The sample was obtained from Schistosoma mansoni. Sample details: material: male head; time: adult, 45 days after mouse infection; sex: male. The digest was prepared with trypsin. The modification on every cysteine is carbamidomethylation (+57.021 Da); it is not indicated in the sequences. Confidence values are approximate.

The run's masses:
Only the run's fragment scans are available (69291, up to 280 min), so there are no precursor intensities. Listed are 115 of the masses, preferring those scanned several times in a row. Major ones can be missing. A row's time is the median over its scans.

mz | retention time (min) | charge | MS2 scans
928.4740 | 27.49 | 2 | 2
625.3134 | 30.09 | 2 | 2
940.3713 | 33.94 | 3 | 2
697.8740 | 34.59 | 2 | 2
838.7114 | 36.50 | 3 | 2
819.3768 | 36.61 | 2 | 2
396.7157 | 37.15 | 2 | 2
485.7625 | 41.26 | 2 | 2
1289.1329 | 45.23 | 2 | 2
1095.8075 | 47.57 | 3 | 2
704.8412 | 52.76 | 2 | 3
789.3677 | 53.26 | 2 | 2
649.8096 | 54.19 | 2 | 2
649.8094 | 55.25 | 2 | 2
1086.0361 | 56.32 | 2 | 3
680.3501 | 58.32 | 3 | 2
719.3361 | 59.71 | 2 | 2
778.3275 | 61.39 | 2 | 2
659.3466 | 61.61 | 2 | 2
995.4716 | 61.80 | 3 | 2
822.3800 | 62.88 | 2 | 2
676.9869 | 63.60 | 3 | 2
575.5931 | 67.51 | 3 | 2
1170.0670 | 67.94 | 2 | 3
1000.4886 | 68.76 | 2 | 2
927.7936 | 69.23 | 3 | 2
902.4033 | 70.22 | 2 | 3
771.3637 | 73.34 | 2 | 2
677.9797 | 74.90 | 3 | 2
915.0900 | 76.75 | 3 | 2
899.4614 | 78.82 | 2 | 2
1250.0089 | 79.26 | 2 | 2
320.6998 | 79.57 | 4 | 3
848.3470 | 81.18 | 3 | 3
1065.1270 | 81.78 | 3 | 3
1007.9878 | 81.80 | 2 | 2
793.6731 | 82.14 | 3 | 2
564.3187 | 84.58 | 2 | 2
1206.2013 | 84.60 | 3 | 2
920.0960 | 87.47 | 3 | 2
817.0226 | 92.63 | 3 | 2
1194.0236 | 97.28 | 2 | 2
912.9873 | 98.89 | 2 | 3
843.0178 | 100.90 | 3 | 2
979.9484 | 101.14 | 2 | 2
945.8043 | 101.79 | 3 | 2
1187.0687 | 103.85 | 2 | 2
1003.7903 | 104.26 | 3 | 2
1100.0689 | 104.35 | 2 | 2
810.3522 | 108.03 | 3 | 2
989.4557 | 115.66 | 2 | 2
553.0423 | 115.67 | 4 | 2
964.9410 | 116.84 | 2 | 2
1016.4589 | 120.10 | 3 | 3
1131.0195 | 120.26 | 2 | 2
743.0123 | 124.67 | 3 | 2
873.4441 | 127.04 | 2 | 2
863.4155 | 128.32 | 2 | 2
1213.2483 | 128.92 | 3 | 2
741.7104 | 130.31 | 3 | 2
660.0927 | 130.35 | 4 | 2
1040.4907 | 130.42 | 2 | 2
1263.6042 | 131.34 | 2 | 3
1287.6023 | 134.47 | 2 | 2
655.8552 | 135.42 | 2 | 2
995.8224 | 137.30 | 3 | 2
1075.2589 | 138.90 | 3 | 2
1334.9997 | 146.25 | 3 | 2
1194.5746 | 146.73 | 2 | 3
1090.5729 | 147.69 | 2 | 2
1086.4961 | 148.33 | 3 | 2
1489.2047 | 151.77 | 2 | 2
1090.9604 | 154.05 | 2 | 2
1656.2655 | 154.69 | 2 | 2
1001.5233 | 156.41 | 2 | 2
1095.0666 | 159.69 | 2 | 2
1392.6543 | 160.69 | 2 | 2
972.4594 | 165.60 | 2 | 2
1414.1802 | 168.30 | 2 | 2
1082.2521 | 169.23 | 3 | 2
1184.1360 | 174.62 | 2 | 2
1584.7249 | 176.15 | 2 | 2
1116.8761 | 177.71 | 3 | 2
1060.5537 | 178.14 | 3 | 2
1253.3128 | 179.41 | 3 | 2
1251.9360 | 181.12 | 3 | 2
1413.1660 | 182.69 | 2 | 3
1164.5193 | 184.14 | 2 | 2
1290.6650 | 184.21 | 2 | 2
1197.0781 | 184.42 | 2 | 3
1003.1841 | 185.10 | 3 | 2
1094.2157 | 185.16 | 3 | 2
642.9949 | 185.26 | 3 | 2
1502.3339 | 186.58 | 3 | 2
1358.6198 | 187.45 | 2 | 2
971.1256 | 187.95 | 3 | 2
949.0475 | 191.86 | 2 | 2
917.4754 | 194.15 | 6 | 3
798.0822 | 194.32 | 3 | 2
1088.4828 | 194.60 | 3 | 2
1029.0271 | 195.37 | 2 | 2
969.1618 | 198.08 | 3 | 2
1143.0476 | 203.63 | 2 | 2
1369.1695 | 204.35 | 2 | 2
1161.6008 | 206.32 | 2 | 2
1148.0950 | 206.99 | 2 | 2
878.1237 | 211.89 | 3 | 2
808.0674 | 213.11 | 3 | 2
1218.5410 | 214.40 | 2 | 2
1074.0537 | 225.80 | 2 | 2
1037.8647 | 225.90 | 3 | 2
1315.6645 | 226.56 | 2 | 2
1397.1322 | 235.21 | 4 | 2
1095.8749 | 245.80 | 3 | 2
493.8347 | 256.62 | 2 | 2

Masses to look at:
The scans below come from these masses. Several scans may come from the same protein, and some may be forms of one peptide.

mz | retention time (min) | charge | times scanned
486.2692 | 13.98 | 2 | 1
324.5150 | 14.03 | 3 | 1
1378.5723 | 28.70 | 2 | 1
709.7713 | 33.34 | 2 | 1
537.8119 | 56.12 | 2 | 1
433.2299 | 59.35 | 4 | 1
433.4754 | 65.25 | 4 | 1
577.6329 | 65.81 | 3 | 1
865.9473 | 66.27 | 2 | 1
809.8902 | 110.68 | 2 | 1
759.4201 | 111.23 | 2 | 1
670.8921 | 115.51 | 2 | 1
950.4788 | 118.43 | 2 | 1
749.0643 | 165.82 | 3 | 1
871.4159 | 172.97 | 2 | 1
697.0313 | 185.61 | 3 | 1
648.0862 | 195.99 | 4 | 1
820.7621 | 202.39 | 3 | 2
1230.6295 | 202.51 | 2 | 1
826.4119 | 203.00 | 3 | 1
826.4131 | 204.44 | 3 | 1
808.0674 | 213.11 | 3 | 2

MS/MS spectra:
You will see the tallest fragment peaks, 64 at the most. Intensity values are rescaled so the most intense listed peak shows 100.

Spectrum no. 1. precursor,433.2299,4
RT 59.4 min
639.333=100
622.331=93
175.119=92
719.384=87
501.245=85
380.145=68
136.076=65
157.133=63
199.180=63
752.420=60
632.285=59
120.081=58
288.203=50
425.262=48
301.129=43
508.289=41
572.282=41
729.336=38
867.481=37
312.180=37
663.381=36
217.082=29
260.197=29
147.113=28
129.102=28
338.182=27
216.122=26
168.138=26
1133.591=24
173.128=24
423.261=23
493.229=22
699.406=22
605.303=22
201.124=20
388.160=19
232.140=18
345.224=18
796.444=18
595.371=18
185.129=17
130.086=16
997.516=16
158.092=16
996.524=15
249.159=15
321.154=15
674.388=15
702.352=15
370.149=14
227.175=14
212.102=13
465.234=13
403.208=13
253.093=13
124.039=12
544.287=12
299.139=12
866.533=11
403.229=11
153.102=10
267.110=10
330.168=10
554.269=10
Identified fragments: 175.119 is y1, 312.180 is y2, 425.262 is y3, 595.371 is y5, 796.444 is y7, 867.481 is y8, 996.524 is y9, 1133.591 is y10, 185.129 is b2, 158.092 is y1-NH3, 157.133 is a2
Proposed sequence: ALLSPDHEASNGLIHR
Posterior probability: 99%
Other contenders: n/a
Probably mixed in: YHSLAPMYYR (3+), giving 301.129 is b2, 338.182 is y2, 388.160 is b3, 501.245 is b4, 572.282 is b5, 632.285 is y4, 729.336 is y5

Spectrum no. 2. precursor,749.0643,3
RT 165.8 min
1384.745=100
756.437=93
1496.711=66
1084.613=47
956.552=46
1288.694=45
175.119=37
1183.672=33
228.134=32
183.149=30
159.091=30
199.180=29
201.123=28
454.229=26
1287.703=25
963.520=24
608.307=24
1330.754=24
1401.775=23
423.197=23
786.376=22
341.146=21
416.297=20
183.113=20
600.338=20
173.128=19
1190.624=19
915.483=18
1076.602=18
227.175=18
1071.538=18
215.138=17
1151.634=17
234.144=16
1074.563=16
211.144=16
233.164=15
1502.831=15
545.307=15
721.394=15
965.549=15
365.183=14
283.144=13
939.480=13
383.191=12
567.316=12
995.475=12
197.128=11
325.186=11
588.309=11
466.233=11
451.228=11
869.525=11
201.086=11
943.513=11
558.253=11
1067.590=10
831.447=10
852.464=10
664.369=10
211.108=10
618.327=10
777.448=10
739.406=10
Identified fragments: 175.119 is y1, 416.297 is y3, 756.437 is y6, 869.525 is y7, 956.552 is y8, 1084.613 is y9, 1183.672 is y10, 1330.754 is y11, 1401.775 is y12, 1502.831 is y13, 228.134 is b2, 739.406 is y6-NH3, 1067.590 is y9-NH3, 1384.745 is y12-NH3, 211.108 is b2-NH3, 341.146 is PQD internal, 454.229 is LPQD internal
Proposed sequence: LNAESDLTAFVQSLPQDIKR
Posterior probability: 99%
Other contenders: n/a

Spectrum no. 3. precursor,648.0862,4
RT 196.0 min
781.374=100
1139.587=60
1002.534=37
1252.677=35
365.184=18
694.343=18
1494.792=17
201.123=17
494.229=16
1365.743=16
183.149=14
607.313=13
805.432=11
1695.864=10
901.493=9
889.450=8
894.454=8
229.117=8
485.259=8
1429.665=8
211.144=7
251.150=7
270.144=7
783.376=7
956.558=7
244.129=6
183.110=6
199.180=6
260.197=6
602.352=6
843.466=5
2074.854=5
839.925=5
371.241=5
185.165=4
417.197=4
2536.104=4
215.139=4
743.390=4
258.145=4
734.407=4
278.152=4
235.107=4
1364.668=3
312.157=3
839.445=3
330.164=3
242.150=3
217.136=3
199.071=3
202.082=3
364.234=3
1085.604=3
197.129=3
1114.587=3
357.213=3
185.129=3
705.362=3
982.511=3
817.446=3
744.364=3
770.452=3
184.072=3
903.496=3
Identified fragments: 278.152 is y2, 365.184 is y3, 494.229 is y4, 607.313 is y5, 694.343 is y6, 781.374 is y7, 894.454 is y8, 244.129 is b2, 357.213 is b3, 889.450 is b9, 1002.534 is b10, 1139.587 is b11, 1252.677 is b12, 1365.743 is b13, 1494.792 is b14, 1695.864 is b16, 839.445 is b16-H2O 2+, 839.925 is b16-NH3 2+, 184.072 is NS-H2O internal, 201.123 is SI internal, 202.082 is NS internal, 229.117 is DL internal, 251.150 is IH internal, 258.145 is TGV internal, 312.157 is SLE-H2O internal, 330.164 is SLE internal, 364.234 is IHI internal, 417.197 is SSLE internal
Proposed sequence: KDLMSGTGVIHIIENSISSLESMK
Posterior probability: 99%
Other contenders: n/a

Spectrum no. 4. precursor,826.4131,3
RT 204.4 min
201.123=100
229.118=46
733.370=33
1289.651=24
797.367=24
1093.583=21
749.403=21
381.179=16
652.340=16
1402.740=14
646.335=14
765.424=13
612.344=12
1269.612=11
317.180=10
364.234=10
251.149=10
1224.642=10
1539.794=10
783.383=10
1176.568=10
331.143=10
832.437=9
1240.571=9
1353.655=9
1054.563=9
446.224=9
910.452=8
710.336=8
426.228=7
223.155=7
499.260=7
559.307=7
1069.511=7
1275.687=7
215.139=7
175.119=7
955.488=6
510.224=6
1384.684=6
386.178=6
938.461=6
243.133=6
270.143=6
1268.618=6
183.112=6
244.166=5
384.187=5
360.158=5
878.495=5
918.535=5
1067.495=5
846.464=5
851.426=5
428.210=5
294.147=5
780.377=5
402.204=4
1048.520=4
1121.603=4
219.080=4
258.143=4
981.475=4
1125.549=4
Identified fragments: 294.147 is y2, 381.179 is y3, 510.224 is y4, 710.336 is y6, 797.367 is y7, 910.452 is y8, 1240.571 is y11, 1353.655 is y12, 229.118 is b2, 360.158 is b3, 317.180 is y3-CH4SO, 446.224 is y4-CH4SO, 559.307 is y5-CH4SO, 646.335 is y6-CH4SO, 733.370 is y7-CH4SO, 1176.568 is y11-CH4SO, 1289.651 is y12-CH4SO, 1402.740 is y13-CH4SO, 1539.794 is y14-CH4SO, 201.123 is a2, 258.143 is TGV internal, 364.234 is IHI internal
Proposed sequence: DLMSGTGVIHIIENSISSLESM[+15.9949]K
Posterior probability: 90%
Other contenders: n/a

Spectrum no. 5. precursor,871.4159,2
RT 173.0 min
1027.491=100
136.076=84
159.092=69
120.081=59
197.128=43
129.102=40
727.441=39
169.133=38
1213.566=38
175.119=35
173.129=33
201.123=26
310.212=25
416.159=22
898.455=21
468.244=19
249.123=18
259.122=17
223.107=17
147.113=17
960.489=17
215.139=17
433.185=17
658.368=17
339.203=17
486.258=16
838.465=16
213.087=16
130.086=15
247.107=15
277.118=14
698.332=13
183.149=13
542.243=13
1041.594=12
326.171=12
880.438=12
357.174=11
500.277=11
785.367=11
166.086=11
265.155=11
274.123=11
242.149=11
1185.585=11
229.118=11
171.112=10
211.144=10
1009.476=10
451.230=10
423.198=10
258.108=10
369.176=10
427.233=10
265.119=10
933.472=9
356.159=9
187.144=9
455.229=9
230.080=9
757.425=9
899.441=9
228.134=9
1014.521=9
Identified fragments: 166.086 is y1, 265.155 is y2, 486.258 is b4, 698.332 is b6, 785.367 is b7, 898.455 is b8, 1027.491 is b9, 1213.566 is b10, 339.203 is b3-H2O, 468.244 is b4-H2O, 880.438 is b8-H2O, 1009.476 is b9-H2O, 542.243 is PDSIE internal, 120.081 is Imm-F, 136.076 is Imm-Y, 159.092 is Imm-W
Proposed sequence: KLDEPDSIEWYTVF
Posterior probability: 99%
Other contenders: n/a

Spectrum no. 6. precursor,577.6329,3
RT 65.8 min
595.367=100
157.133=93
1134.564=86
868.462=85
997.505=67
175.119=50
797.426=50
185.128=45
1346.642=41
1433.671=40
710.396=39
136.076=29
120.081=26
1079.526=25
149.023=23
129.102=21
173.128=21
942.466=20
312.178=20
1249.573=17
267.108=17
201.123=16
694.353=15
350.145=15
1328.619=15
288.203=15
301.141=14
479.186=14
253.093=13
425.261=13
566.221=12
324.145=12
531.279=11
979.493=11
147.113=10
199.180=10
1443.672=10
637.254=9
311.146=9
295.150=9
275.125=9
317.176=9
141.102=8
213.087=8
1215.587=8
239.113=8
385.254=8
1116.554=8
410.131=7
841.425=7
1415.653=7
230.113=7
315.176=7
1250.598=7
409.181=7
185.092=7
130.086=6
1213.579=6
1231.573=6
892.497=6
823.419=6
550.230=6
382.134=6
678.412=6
Relative to scan 1, this peptide measures about 0.99 Da heavier. Recurring here: scan 1's b2, y1, y2, y3 and y5. Shifted by that mass: that scan's y7 to 797.426, y8 to 868.462, y9 to 997.505, y10 to 1134.564.
Identified fragments: 175.119 is y1, 312.178 is y2, 425.261 is y3, 595.367 is y5, 710.396 is y6, 797.426 is y7, 868.462 is y8, 997.505 is y9, 1134.564 is y10, 1346.642 is y12, 1433.671 is y13, 185.128 is b2, 295.150 is y2-NH3, 979.493 is y9-H2O, 1116.554 is y10-H2O, 1231.573 is y11-H2O, 1415.653 is y13-H2O, 157.133 is a2, 173.128 is LS-CO internal, 185.092 is SP internal, 201.123 is LS internal, 213.087 is PD internal, 239.113 is HE-CO internal, 253.093 is DH internal, 267.108 is HE internal, 350.145 is PDH internal, 382.134 is DHE internal, 479.186 is PDHE internal, 637.254 is PDHEAS internal
Proposed sequence: ALLSPDHEASN[+0.9840]GLIHR
Posterior probability: 99%
Other contenders: n/a

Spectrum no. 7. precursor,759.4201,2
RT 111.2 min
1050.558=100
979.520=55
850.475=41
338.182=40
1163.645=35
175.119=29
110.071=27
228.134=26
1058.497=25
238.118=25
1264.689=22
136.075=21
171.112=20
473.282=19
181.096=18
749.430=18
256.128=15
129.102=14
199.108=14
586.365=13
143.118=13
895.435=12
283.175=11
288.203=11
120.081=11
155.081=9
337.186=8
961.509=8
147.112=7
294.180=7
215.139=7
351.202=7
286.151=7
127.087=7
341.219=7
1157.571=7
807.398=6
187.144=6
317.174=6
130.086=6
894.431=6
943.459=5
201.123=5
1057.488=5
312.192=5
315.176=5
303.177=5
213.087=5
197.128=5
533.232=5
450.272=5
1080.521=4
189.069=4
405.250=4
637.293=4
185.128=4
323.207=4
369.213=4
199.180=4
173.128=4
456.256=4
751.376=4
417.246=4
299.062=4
Identified fragments: 175.119 is y1, 303.177 is y2, 473.282 is y4, 586.365 is y5, 749.430 is y6, 850.475 is y7, 979.520 is y8, 1050.558 is y9, 1163.645 is y10, 1264.689 is y11, 286.151 is y2-NH3, 456.256 is y4-NH3, 961.509 is y8-H2O, 337.186 is b4-H2O, 450.272 is b5-H2O, 129.102 is a2, 127.087 is GP-CO internal, 155.081 is GP internal, 181.096 is PT-H2O internal, 185.128 is LA internal, 187.144 is TL-CO internal, 197.128 is TL-H2O internal, 199.108 is PT internal, 215.139 is TL internal, 238.118 is GPT-H2O internal, 256.128 is GPT internal, 294.180 is PTL-H2O internal, 312.192 is PTL internal, 369.213 is GPTL internal, 136.075 is Imm-Y
Proposed sequence: VGPTLAETYIGIQR
Posterior probability: 99%
Other contenders: n/a
Probably mixed in: GIGMVYSGLSPDYR (2+), giving 171.112 is b2, 228.134 is b3, 338.182 is y2, 637.293 is y5, 807.398 is y7, 894.431 is y8, 1057.488 is y9

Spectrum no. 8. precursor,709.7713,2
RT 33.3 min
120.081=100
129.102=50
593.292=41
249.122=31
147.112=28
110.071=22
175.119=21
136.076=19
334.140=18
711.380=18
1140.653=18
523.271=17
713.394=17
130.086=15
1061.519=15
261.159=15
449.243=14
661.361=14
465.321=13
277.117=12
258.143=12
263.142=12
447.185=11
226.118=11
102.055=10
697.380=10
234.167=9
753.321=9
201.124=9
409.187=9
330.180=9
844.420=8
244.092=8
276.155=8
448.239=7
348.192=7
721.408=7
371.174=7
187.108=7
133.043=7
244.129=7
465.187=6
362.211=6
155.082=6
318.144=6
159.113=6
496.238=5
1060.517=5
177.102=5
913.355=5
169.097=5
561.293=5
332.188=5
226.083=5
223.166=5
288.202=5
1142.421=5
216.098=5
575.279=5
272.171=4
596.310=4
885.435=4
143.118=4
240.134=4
Identified fragments: 147.112 is y1, 276.155 is y2, 496.238 is y4, 593.292 is y5, 753.321 is y6, 913.355 is y7, 1142.421 is y9, 277.117 is b2, 129.102 is y1-H2O, 130.086 is y1-NH3, 258.143 is y2-H2O, 575.279 is y5-H2O, 249.122 is a2, 318.144 is PGY internal, 447.185 is PGYE internal, 102.055 is Imm-E, 120.081 is Imm-F, 133.043 is Imm-C(cam), 136.076 is Imm-Y
Proposed sequence: FENDCCPGYEK
Posterior probability: 99%
Other contenders: n/a

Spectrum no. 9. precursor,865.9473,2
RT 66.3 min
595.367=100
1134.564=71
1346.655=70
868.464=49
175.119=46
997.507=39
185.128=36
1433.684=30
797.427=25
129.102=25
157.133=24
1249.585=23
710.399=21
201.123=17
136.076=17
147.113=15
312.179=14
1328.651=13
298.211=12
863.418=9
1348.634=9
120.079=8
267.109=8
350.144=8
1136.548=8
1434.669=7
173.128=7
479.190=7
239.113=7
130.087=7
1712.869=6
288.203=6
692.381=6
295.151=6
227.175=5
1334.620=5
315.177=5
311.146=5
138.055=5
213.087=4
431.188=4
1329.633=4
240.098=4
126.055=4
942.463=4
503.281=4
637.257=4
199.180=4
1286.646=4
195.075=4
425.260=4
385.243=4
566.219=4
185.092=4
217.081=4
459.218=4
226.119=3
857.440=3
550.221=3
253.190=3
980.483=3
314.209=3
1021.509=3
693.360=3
Same neutral mass as scan 6, in a different charge state and at about the same time. Shared peaks include that scan's y5, y6, y7, y8, y9, y10, y12 and y13.
Identified fragments: 175.119 is y1, 312.179 is y2, 425.260 is y3, 595.367 is y5, 710.399 is y6, 797.427 is y7, 868.464 is y8, 997.507 is y9, 1134.564 is y10, 1249.585 is y11, 1346.655 is y12, 1433.684 is y13, 185.128 is b2, 298.211 is b3, 385.243 is b4, 863.418 is b8, 1021.509 is b10, 295.151 is y2-NH3, 693.360 is y6-NH3, 980.483 is y9-NH3, 1328.651 is y12-H2O, 1329.633 is y12-NH3, 157.133 is a2, 857.440 is precursor-NH3 2+, 173.128 is LS-CO internal, 185.092 is SP internal, 199.180 is LL-CO internal, 201.123 is LS internal, 213.087 is PD internal, 227.175 is LL internal, 239.113 is HE-CO internal, 267.109 is HE internal, 314.209 is LLS internal, 350.144 is PDH internal, 479.190 is PDHE internal, 637.257 is PDHEAS internal
Proposed sequence: ALLSPDHEASN[+0.9840]GLIHR
Posterior probability: 99%
Other contenders: n/a

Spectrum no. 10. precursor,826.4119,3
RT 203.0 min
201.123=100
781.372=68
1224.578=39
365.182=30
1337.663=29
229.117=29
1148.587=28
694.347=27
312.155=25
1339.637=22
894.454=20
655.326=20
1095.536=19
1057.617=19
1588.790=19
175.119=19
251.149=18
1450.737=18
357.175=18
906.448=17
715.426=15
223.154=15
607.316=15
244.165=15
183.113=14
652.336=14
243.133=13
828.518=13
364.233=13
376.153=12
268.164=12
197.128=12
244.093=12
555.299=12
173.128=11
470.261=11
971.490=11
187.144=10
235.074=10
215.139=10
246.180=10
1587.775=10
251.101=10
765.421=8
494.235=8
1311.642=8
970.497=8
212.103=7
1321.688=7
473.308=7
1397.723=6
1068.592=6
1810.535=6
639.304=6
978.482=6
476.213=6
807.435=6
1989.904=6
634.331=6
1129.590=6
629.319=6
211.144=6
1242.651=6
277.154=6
Relative to scan 3, this peptide measures about 112.10 Da lighter. Shared peaks include scan 3's y3, y4, y5, y6, y7 and y8.
Identified fragments: 365.182 is y3, 494.235 is y4, 607.316 is y5, 694.347 is y6, 781.372 is y7, 894.454 is y8, 1095.536 is y10, 1224.578 is y11, 1337.663 is y12, 1450.737 is y13, 1587.775 is y14, 229.117 is b2, 376.153 is b3, 476.213 is y4-H2O, 970.497 is y18-H2O 2+, 312.155 is b3-CH4SO, 201.123 is a2, 215.139 is IE-CO internal, 223.154 is IH-CO internal, 235.074 is M[+15.9949]S internal, 243.133 is IE internal, 244.093 is EN internal, 251.149 is IH internal, 357.175 is IEN internal, 364.233 is IHI internal, 470.261 is IIEN internal, 1588.790 is y14 iso1
Proposed sequence: DLM[+15.9949]SGTGVIHIIENSISSLESMK
Posterior probability: 99%
Other contenders: n/a

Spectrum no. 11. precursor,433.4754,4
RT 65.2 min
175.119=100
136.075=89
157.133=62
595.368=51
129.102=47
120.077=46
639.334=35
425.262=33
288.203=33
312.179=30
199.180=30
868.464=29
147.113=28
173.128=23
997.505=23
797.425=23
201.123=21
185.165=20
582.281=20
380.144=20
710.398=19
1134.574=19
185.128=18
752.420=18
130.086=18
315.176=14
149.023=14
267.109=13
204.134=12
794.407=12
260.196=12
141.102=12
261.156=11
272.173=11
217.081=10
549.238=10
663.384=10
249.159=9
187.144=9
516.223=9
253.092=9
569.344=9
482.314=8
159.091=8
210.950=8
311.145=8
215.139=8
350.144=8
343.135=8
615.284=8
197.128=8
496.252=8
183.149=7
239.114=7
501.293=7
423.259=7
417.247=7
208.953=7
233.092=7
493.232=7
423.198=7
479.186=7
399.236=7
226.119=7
Same neutral mass as scan 6, at another charge. Recurring here: scan 6's y2, y3, y5, y6, y7, y8, y9 and y10.
Identified fragments: 175.119 is y1, 312.179 is y2, 425.262 is y3, 595.368 is y5, 710.398 is y6, 797.425 is y7, 868.464 is y8, 997.505 is y9, 1134.574 is y10, 185.128 is b2, 157.133 is a2, 350.144 is PDH internal, 479.186 is PDHE internal
Proposed sequence: ALLSPDHEASN[+0.9840]GLIHR
Posterior probability: 99%
Other contenders: n/a

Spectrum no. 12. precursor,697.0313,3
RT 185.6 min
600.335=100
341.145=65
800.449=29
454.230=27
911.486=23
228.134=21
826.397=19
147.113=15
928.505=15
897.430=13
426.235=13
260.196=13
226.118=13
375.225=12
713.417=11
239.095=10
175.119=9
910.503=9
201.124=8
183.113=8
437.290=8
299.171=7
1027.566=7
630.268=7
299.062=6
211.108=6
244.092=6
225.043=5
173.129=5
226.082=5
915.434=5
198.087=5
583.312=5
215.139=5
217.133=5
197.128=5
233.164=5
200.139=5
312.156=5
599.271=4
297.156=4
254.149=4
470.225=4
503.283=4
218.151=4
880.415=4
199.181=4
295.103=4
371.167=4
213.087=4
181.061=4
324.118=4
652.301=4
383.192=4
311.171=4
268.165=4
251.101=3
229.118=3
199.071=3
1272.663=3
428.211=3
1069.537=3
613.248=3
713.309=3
Relative to scan 2, this peptide measures about 156.10 Da lighter. The peaks in common include that scan's b2. Shifted by that mass: that scan's y3 to 260.196 (y2 here), y6 to 600.335 (y5 here), y7 to 713.417 (y6 here), y8 to 800.449 (y7 here), y9 to 928.505 (y8 here).
Identified fragments: 147.113 is y1, 260.196 is y2, 375.225 is y3, 503.283 is y4, 600.335 is y5, 713.417 is y6, 800.449 is y7, 928.505 is y8, 1027.566 is y9, 228.134 is b2, 299.171 is b3, 428.211 is b4, 630.268 is b6, 915.434 is b9, 583.312 is y5-NH3, 910.503 is y8-H2O, 911.486 is y8-NH3, 211.108 is b2-NH3, 613.248 is b6-NH3, 826.397 is b8-H2O, 897.430 is b9-H2O, 200.139 is a2, 173.129 is SL-CO internal, 183.113 is SL-H2O internal, 197.128 is LT-H2O internal, 201.124 is SL internal, 215.139 is LT internal, 226.118 is PQ internal, 229.118 is DL internal, 244.092 is QD internal, 341.145 is PQD internal, 426.235 is QSLP internal, 454.230 is LPQD internal
Proposed sequence: LNAESDLTAFVQSLPQDIK
Posterior probability: 99%
Other contenders: n/a

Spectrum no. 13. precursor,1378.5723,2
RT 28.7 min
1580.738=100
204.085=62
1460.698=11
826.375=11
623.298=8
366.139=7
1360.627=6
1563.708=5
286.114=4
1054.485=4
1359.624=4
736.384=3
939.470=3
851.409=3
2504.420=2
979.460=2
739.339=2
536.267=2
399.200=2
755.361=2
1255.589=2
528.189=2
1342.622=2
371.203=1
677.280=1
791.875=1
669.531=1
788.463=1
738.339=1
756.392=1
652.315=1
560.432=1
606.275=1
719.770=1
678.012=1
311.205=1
Identified fragments: none made
Proposed sequence: not identified

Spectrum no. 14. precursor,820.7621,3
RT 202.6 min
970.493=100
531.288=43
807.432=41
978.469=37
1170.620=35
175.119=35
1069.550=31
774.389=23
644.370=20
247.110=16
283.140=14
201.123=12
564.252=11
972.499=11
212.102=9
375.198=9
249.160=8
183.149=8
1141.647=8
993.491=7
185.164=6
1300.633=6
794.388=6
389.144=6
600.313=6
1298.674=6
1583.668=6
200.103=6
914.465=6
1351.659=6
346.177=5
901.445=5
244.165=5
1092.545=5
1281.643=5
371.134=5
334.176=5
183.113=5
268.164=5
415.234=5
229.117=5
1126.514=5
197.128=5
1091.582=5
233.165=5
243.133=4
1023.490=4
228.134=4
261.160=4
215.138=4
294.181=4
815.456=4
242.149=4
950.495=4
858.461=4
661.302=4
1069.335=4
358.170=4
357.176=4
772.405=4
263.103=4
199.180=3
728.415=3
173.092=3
Identified fragments: 175.119 is y1, 375.198 is y3, 531.288 is y5, 644.370 is y6, 807.432 is y7, 970.493 is y8, 1069.550 is y9, 1170.620 is y10, 1298.674 is y11, 247.110 is b2, 346.177 is b3, 564.252 is b5, 661.302 is b6, 774.389 is b7, 978.469 is b9, 358.170 is y3-NH3, 1281.643 is y11-NH3, 183.113 is b2-CH4SO, 200.103 is AQ internal, 201.123 is TV internal, 228.134 is GVA internal, 233.165 is LF-CO internal, 242.149 is GIA internal, 261.160 is LF internal, 334.176 is YLG internal, 357.176 is GVAE internal, 415.234 is PLFG internal
Proposed sequence: VM[+15.9949]VM[+15.9949]APLFGIAQTVYYLGVAER
Posterior probability: 99%
Other contenders: n/a

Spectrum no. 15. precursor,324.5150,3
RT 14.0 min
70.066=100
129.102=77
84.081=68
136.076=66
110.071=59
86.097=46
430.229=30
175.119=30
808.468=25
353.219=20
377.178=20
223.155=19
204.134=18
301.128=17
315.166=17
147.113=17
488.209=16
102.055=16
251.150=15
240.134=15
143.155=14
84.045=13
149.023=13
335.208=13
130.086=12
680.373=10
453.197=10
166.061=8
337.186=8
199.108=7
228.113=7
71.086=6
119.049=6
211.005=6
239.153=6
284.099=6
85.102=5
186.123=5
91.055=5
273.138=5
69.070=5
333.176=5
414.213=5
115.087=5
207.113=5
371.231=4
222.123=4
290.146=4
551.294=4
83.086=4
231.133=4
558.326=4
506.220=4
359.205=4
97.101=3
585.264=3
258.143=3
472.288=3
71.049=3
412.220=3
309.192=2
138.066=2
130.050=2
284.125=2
Identified fragments: 147.113 is y1, 204.134 is y2, 333.176 is y3, 430.229 is y4, 558.326 is y5, 808.468 is y7, 301.128 is b2, 414.213 is b3, 129.102 is y1-H2O, 130.086 is y1-NH3, 186.123 is y2-H2O, 315.166 is y3-H2O, 412.220 is y4-H2O, 223.155 is HL-CO internal, 251.150 is HL internal, 284.125 is PEG internal, 70.066 is Imm-P, 84.045 is Imm-E-H2O, 84.081 is Imm-K-NH3, 86.097 is Imm-L/I, 102.055 is Imm-E, 110.071 is Imm-H, 136.076 is Imm-Y
Proposed sequence: YHLKPEGK
Posterior probability: 99%
Other contenders: n/a

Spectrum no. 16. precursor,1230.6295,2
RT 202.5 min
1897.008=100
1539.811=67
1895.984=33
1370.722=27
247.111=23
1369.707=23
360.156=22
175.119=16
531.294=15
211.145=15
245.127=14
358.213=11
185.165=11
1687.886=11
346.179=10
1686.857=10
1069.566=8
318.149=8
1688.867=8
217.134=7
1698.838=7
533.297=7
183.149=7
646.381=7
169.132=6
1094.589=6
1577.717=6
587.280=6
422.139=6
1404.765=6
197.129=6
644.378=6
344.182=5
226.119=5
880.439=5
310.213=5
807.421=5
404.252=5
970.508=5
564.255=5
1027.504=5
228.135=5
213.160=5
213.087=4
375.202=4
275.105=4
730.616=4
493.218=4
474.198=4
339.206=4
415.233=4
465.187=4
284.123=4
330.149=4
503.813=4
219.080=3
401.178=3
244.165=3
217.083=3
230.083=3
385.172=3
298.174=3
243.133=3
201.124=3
The same neutral mass as scan 14, at another charge and at about the same time. Shared peaks include that scan's b5, y1, y3, y5, y6, y7, y8 and y9.
Identified fragments: 175.119 is y1, 375.202 is y3, 531.294 is y5, 644.378 is y6, 807.421 is y7, 970.508 is y8, 1069.566 is y9, 1369.707 is y12, 1539.811 is y14, 1686.857 is y15, 1897.008 is y17, 247.111 is b2, 346.179 is b3, 493.218 is b4, 564.255 is b5, 183.149 is PL-CO internal, 201.124 is TV internal, 211.145 is PL internal, 219.080 is M[+15.9949]A internal, 228.135 is GVA internal, 318.149 is VM[+15.9949]A internal, 358.213 is PLF internal, 415.233 is PLFG internal, 1370.722 is y12 iso1
Proposed sequence: VM[+15.9949]VM[+15.9949]APLFGIAQTVYYLGVAER
Posterior probability: 90%
Other contenders: n/a

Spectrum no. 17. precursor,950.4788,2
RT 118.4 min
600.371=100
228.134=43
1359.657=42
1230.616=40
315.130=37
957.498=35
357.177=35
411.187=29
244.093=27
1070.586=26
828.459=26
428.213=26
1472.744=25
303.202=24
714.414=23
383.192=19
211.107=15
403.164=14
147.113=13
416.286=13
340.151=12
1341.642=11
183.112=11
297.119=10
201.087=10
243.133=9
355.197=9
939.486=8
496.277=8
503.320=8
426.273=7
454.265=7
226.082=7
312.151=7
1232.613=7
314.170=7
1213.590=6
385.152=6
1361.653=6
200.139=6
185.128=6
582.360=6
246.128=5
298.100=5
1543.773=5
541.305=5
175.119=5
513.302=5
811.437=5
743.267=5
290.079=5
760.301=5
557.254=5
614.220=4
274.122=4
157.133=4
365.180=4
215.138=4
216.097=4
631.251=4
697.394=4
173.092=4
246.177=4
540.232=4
Identified fragments: 147.113 is y1, 246.177 is y2, 303.202 is y3, 416.286 is y4, 503.320 is y5, 600.371 is y6, 714.414 is y7, 828.459 is y8, 957.498 is y9, 1070.586 is y10, 1230.616 is y11, 1359.657 is y12, 1472.744 is y13, 1543.773 is y14, 228.134 is b2, 357.177 is b3, 428.213 is b4, 541.305 is b5, 582.360 is y6-H2O, 697.394 is y7-NH3, 811.437 is y8-NH3, 939.486 is y9-H2O, 1213.590 is y11-NH3, 1341.642 is y12-H2O, 211.107 is b2-NH3, 340.151 is b3-NH3, 411.187 is b4-NH3, 200.139 is a2, 513.302 is a5, 157.133 is AL-CO internal, 173.092 is EA-CO internal, 185.128 is AL internal, 201.087 is EA internal, 215.138 is LE-CO internal, 216.097 is NE-CO internal, 226.082 is NE-H2O internal, 243.133 is LE internal, 244.093 is NE internal, 246.128 is CL-CO internal, 274.122 is CL internal, 290.079 is EC internal, 297.119 is NEA-H2O internal, 314.170 is EAL internal, 315.130 is NEA internal, 355.197 is PSLG internal, 385.152 is LEC-H2O internal, 403.164 is LEC internal, 454.265 is PSLGV internal
Proposed sequence: LNEALECLENNPSLGVK
Posterior probability: 99%
Other contenders: n/a

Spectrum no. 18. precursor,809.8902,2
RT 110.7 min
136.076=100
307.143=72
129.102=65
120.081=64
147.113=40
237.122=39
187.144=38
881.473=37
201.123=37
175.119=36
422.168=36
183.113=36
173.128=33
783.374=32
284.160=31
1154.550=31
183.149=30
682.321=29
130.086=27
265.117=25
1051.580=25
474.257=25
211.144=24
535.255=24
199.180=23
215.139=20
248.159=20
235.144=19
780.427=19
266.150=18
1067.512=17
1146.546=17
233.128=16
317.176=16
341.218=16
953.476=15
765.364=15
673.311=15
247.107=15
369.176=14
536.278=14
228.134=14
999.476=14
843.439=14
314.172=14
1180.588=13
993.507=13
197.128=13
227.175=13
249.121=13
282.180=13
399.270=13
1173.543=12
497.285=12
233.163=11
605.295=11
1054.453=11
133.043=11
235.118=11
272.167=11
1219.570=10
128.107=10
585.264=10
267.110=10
Identified fragments: 147.113 is y1, 307.143 is y2, 422.168 is y3, 535.255 is y4, 682.321 is y5, 783.374 is y6, 953.476 is y8, 1067.512 is y9, 1154.550 is y10, 201.123 is b2, 129.102 is y1-H2O, 130.086 is y1-NH3, 765.364 is y6-H2O, 183.113 is b2-H2O, 284.160 is b3-H2O, 1180.588 is b11-NH3, 173.128 is a2, 187.144 is LT-CO internal, 197.128 is LT-H2O internal, 215.139 is LT internal, 237.122 is TY-CO internal, 247.107 is TY-H2O internal, 249.121 is TF internal, 265.117 is TY internal, 120.081 is Imm-F, 133.043 is Imm-C(cam), 136.076 is Imm-Y
Proposed sequence: VTTYSNGLTFLDCK
Posterior probability: 99%
Other contenders: n/a

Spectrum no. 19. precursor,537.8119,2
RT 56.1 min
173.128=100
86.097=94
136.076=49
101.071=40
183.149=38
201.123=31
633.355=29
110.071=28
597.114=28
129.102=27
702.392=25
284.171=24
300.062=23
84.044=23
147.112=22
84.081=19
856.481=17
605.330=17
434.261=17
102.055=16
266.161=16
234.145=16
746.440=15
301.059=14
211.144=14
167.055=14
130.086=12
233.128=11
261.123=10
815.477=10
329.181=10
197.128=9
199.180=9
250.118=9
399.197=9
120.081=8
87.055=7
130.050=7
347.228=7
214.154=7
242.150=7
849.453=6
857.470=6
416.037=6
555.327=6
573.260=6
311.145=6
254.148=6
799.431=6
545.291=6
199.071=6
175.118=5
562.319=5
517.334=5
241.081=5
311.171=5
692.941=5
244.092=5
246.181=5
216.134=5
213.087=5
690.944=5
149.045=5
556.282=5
Identified fragments: 147.112 is y1, 234.145 is y2, 347.228 is y3, 434.261 is y4, 562.319 is y5, 633.355 is y6, 746.440 is y7, 201.123 is b2, 329.181 is b3, 129.102 is y1-H2O, 130.086 is y1-NH3, 216.134 is y2-H2O, 545.291 is y5-NH3, 856.481 is y8-H2O, 857.470 is y8-NH3, 311.171 is b3-H2O, 173.128 is a2, 84.044 is Imm-Q-NH3, 84.081 is Imm-K-NH3, 86.097 is Imm-L/I, 101.071 is Imm-Q
Proposed sequence: SLQIAQSLSK
Posterior probability: 99%
Other contenders: n/a

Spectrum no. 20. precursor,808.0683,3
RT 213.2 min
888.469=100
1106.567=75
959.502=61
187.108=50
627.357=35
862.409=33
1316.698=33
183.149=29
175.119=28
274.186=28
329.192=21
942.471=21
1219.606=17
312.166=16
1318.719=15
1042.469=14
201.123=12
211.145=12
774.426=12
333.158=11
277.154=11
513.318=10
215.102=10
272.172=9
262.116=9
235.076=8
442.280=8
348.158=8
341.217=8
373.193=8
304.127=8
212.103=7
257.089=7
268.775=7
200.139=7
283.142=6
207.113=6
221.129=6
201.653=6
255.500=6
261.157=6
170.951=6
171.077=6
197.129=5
Identified fragments: 175.119 is y1, 272.172 is y2, 329.192 is y3, 442.280 is y4, 513.318 is y5, 627.357 is y6, 774.426 is y7, 888.469 is y8, 959.502 is y9, 1106.567 is y10, 1316.698 is y12, 215.102 is b2, 312.166 is y3-NH3, 942.471 is y9-NH3, 187.108 is a2, 183.149 is PL-CO internal, 211.145 is PL internal, 235.076 is SM[+15.9949] internal, 261.157 is LF internal, 262.116 is NF internal, 277.154 is IY internal, 333.158 is FAN internal, 348.158 is SM[+15.9949]I internal
Proposed sequence: DVSFSM[+15.9949]IYFPLFANFNALGPR
Posterior probability: 99%
Other contenders: n/a

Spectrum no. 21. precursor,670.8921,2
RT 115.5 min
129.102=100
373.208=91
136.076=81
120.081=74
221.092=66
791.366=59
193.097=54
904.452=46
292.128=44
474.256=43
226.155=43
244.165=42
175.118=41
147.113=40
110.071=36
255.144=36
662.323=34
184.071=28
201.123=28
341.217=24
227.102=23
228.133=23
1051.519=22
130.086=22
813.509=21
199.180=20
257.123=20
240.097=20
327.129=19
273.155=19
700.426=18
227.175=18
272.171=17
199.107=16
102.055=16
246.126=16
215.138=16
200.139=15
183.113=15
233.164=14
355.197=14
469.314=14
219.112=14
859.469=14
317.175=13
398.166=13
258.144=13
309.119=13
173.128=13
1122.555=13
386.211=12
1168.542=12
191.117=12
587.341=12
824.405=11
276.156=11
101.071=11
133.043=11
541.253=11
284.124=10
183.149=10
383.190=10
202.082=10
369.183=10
Identified fragments: 147.113 is y1, 276.156 is y2, 373.208 is y3, 474.256 is y4, 587.341 is y5, 700.426 is y6, 813.509 is y7, 202.082 is b3, 129.102 is y1-H2O, 130.086 is y1-NH3, 258.144 is y2-H2O, 355.197 is y3-H2O, 184.071 is b3-H2O, 398.166 is b5-NH3, 341.217 is NLL internal, 102.055 is Imm-E
Proposed sequence: GSGVNLLLITPEK
Posterior probability: 99%
Other contenders: n/a

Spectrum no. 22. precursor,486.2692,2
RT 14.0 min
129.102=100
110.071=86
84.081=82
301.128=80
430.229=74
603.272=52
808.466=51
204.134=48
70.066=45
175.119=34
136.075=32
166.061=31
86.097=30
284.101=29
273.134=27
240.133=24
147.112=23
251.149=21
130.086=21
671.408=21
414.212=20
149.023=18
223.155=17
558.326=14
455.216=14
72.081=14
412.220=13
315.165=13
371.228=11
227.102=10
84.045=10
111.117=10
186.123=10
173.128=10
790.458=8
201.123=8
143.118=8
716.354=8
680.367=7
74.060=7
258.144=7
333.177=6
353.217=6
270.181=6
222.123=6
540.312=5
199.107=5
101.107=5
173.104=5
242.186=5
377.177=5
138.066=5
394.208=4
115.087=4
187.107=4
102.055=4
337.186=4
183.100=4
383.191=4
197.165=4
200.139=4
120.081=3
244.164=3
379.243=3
The same neutral mass as scan 15, at another charge and at about the same time. Shared peaks include scan 15's b2, b3, y1, y2, y3, y4, y5 and y7.
Identified fragments: 147.112 is y1, 204.134 is y2, 333.177 is y3, 430.229 is y4, 558.326 is y5, 671.408 is y6, 808.466 is y7, 301.128 is b2, 414.212 is b3, 129.102 is y1-H2O, 130.086 is y1-NH3, 186.123 is y2-H2O, 187.107 is y2-NH3, 315.165 is y3-H2O, 412.220 is y4-H2O, 540.312 is y5-H2O, 790.458 is y7-H2O, 273.134 is a2, 199.107 is PE-CO internal, 223.155 is HL-CO internal, 227.102 is PE internal, 242.186 is LK internal, 251.149 is HL internal, 379.243 is HLK internal, 70.066 is Imm-P, 84.045 is Imm-E-H2O, 84.081 is Imm-K-NH3, 86.097 is Imm-L/I, 101.107 is Imm-K, 102.055 is Imm-E, 110.071 is Imm-H, 136.075 is Imm-Y
Proposed sequence: YHLKPEGK
Posterior probability: 99%
Other contenders: n/a

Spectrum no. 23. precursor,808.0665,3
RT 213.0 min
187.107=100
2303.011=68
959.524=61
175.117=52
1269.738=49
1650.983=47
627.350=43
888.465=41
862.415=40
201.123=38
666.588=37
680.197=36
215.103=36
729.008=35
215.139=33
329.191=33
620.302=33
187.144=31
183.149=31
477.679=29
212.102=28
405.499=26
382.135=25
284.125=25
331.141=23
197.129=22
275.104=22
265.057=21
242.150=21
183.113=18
The same precursor as scan 20 and at about the same time. Recurring here: that scan's b2, y1, y3, y6, y8 and y9.
Identified fragments: 175.117 is y1, 329.191 is y3, 627.350 is y6, 888.465 is y8, 959.524 is y9, 215.103 is b2, 284.125 is b3-H2O, 187.107 is a2, 242.150 is ALG internal
Proposed sequence: DVSFSM[+15.9949]IYFPLFANFNALGPR
Posterior probability: 90%
Other contenders: n/a

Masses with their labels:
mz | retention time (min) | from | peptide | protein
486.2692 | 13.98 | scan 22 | YHLKPEGK | Mitochondrial glutamate carrier 2 (G4VK90)
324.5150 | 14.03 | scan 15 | YHLKPEGK | Mitochondrial glutamate carrier 2 (G4VK90)
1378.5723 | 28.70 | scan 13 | unknown | -
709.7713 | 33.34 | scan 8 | FENDCCPGYEK | Transforming growth factor-beta-induced protein ig-h3 (A0A3Q0KT37)
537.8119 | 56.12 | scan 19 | SLQIAQSLSK | Transforming growth factor-beta-induced protein ig-h3 (A0A3Q0KT37)
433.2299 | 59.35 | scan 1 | ALLSPDHEASNGLIHR | Transforming growth factor-beta-induced protein ig-h3 (A0A3Q0KT37)
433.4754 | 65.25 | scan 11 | ALLSPDHEASN[+0.9840]GLIHR | Transforming growth factor-beta-induced protein ig-h3 (A0A3Q0KT37)
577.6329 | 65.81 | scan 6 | ALLSPDHEASN[+0.9840]GLIHR | Transforming growth factor-beta-induced protein ig-h3 (A0A3Q0KT37)
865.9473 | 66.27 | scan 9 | ALLSPDHEASN[+0.9840]GLIHR | Transforming growth factor-beta-induced protein ig-h3 (A0A3Q0KT37)
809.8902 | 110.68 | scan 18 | VTTYSNGLTFLDCK | Transforming growth factor-beta-induced protein ig-h3 (A0A3Q0KT37)
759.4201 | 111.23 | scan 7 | VGPTLAETYIGIQR | Transforming growth factor-beta-induced protein ig-h3 (A0A3Q0KT37)
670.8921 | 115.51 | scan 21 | GSGVNLLLITPEK | Mitochondrial glutamate carrier 2 (G4VK90)
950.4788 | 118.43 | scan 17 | LNEALECLENNPSLGVK | Transforming growth factor-beta-induced protein ig-h3 (A0A3Q0KT37)
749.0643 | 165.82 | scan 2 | LNAESDLTAFVQSLPQDIKR | Transforming growth factor-beta-induced protein ig-h3 (A0A3Q0KT37)
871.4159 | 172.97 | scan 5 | KLDEPDSIEWYTVF | Transforming growth factor-beta-induced protein ig-h3 (A0A3Q0KT37)
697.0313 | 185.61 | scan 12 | LNAESDLTAFVQSLPQDIK | Transforming growth factor-beta-induced protein ig-h3 (A0A3Q0KT37)
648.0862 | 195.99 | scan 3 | KDLMSGTGVIHIIENSISSLESMK | Transforming growth factor-beta-induced protein ig-h3 (A0A3Q0KT37)
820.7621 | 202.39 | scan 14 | VM[+15.9949]VM[+15.9949]APLFGIAQTVYYLGVAER | Mitochondrial glutamate carrier 2 (G4VK90)
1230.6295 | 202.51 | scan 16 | VM[+15.9949]VM[+15.9949]APLFGIAQTVYYLGVAER | Mitochondrial glutamate carrier 2 (G4VK90)
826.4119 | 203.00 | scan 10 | DLM[+15.9949]SGTGVIHIIENSISSLESMK | Transforming growth factor-beta-induced protein ig-h3 (A0A3Q0KT37)
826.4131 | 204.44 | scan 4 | DLMSGTGVIHIIENSISSLESM[+15.9949]K | Transforming growth factor-beta-induced protein ig-h3 (A0A3Q0KT37)
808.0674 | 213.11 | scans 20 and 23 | DVSFSM[+15.9949]IYFPLFANFNALGPR | Mitochondrial glutamate carrier 2 (G4VK90)

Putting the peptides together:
- Scans 1, 2, 3, 4, 5, 6, 7, 8, 9, 10, 11, 12, 17, 18 and 19: 11 peptides of Transforming growth factor-beta-induced protein ig-h3 (A0A3Q0KT37). These scans cover residues 64-74, 101-110, 181-210, 228-261, 306-319 and 340-380 of its 667 residues.
- Scans 14, 15, 16, 20, 21, 22 and 23: 4 peptides of Mitochondrial glutamate carrier 2 (G4VK90). These scans cover residues 74-86, 98-105, 190-210 and 287-308 of its 315 residues.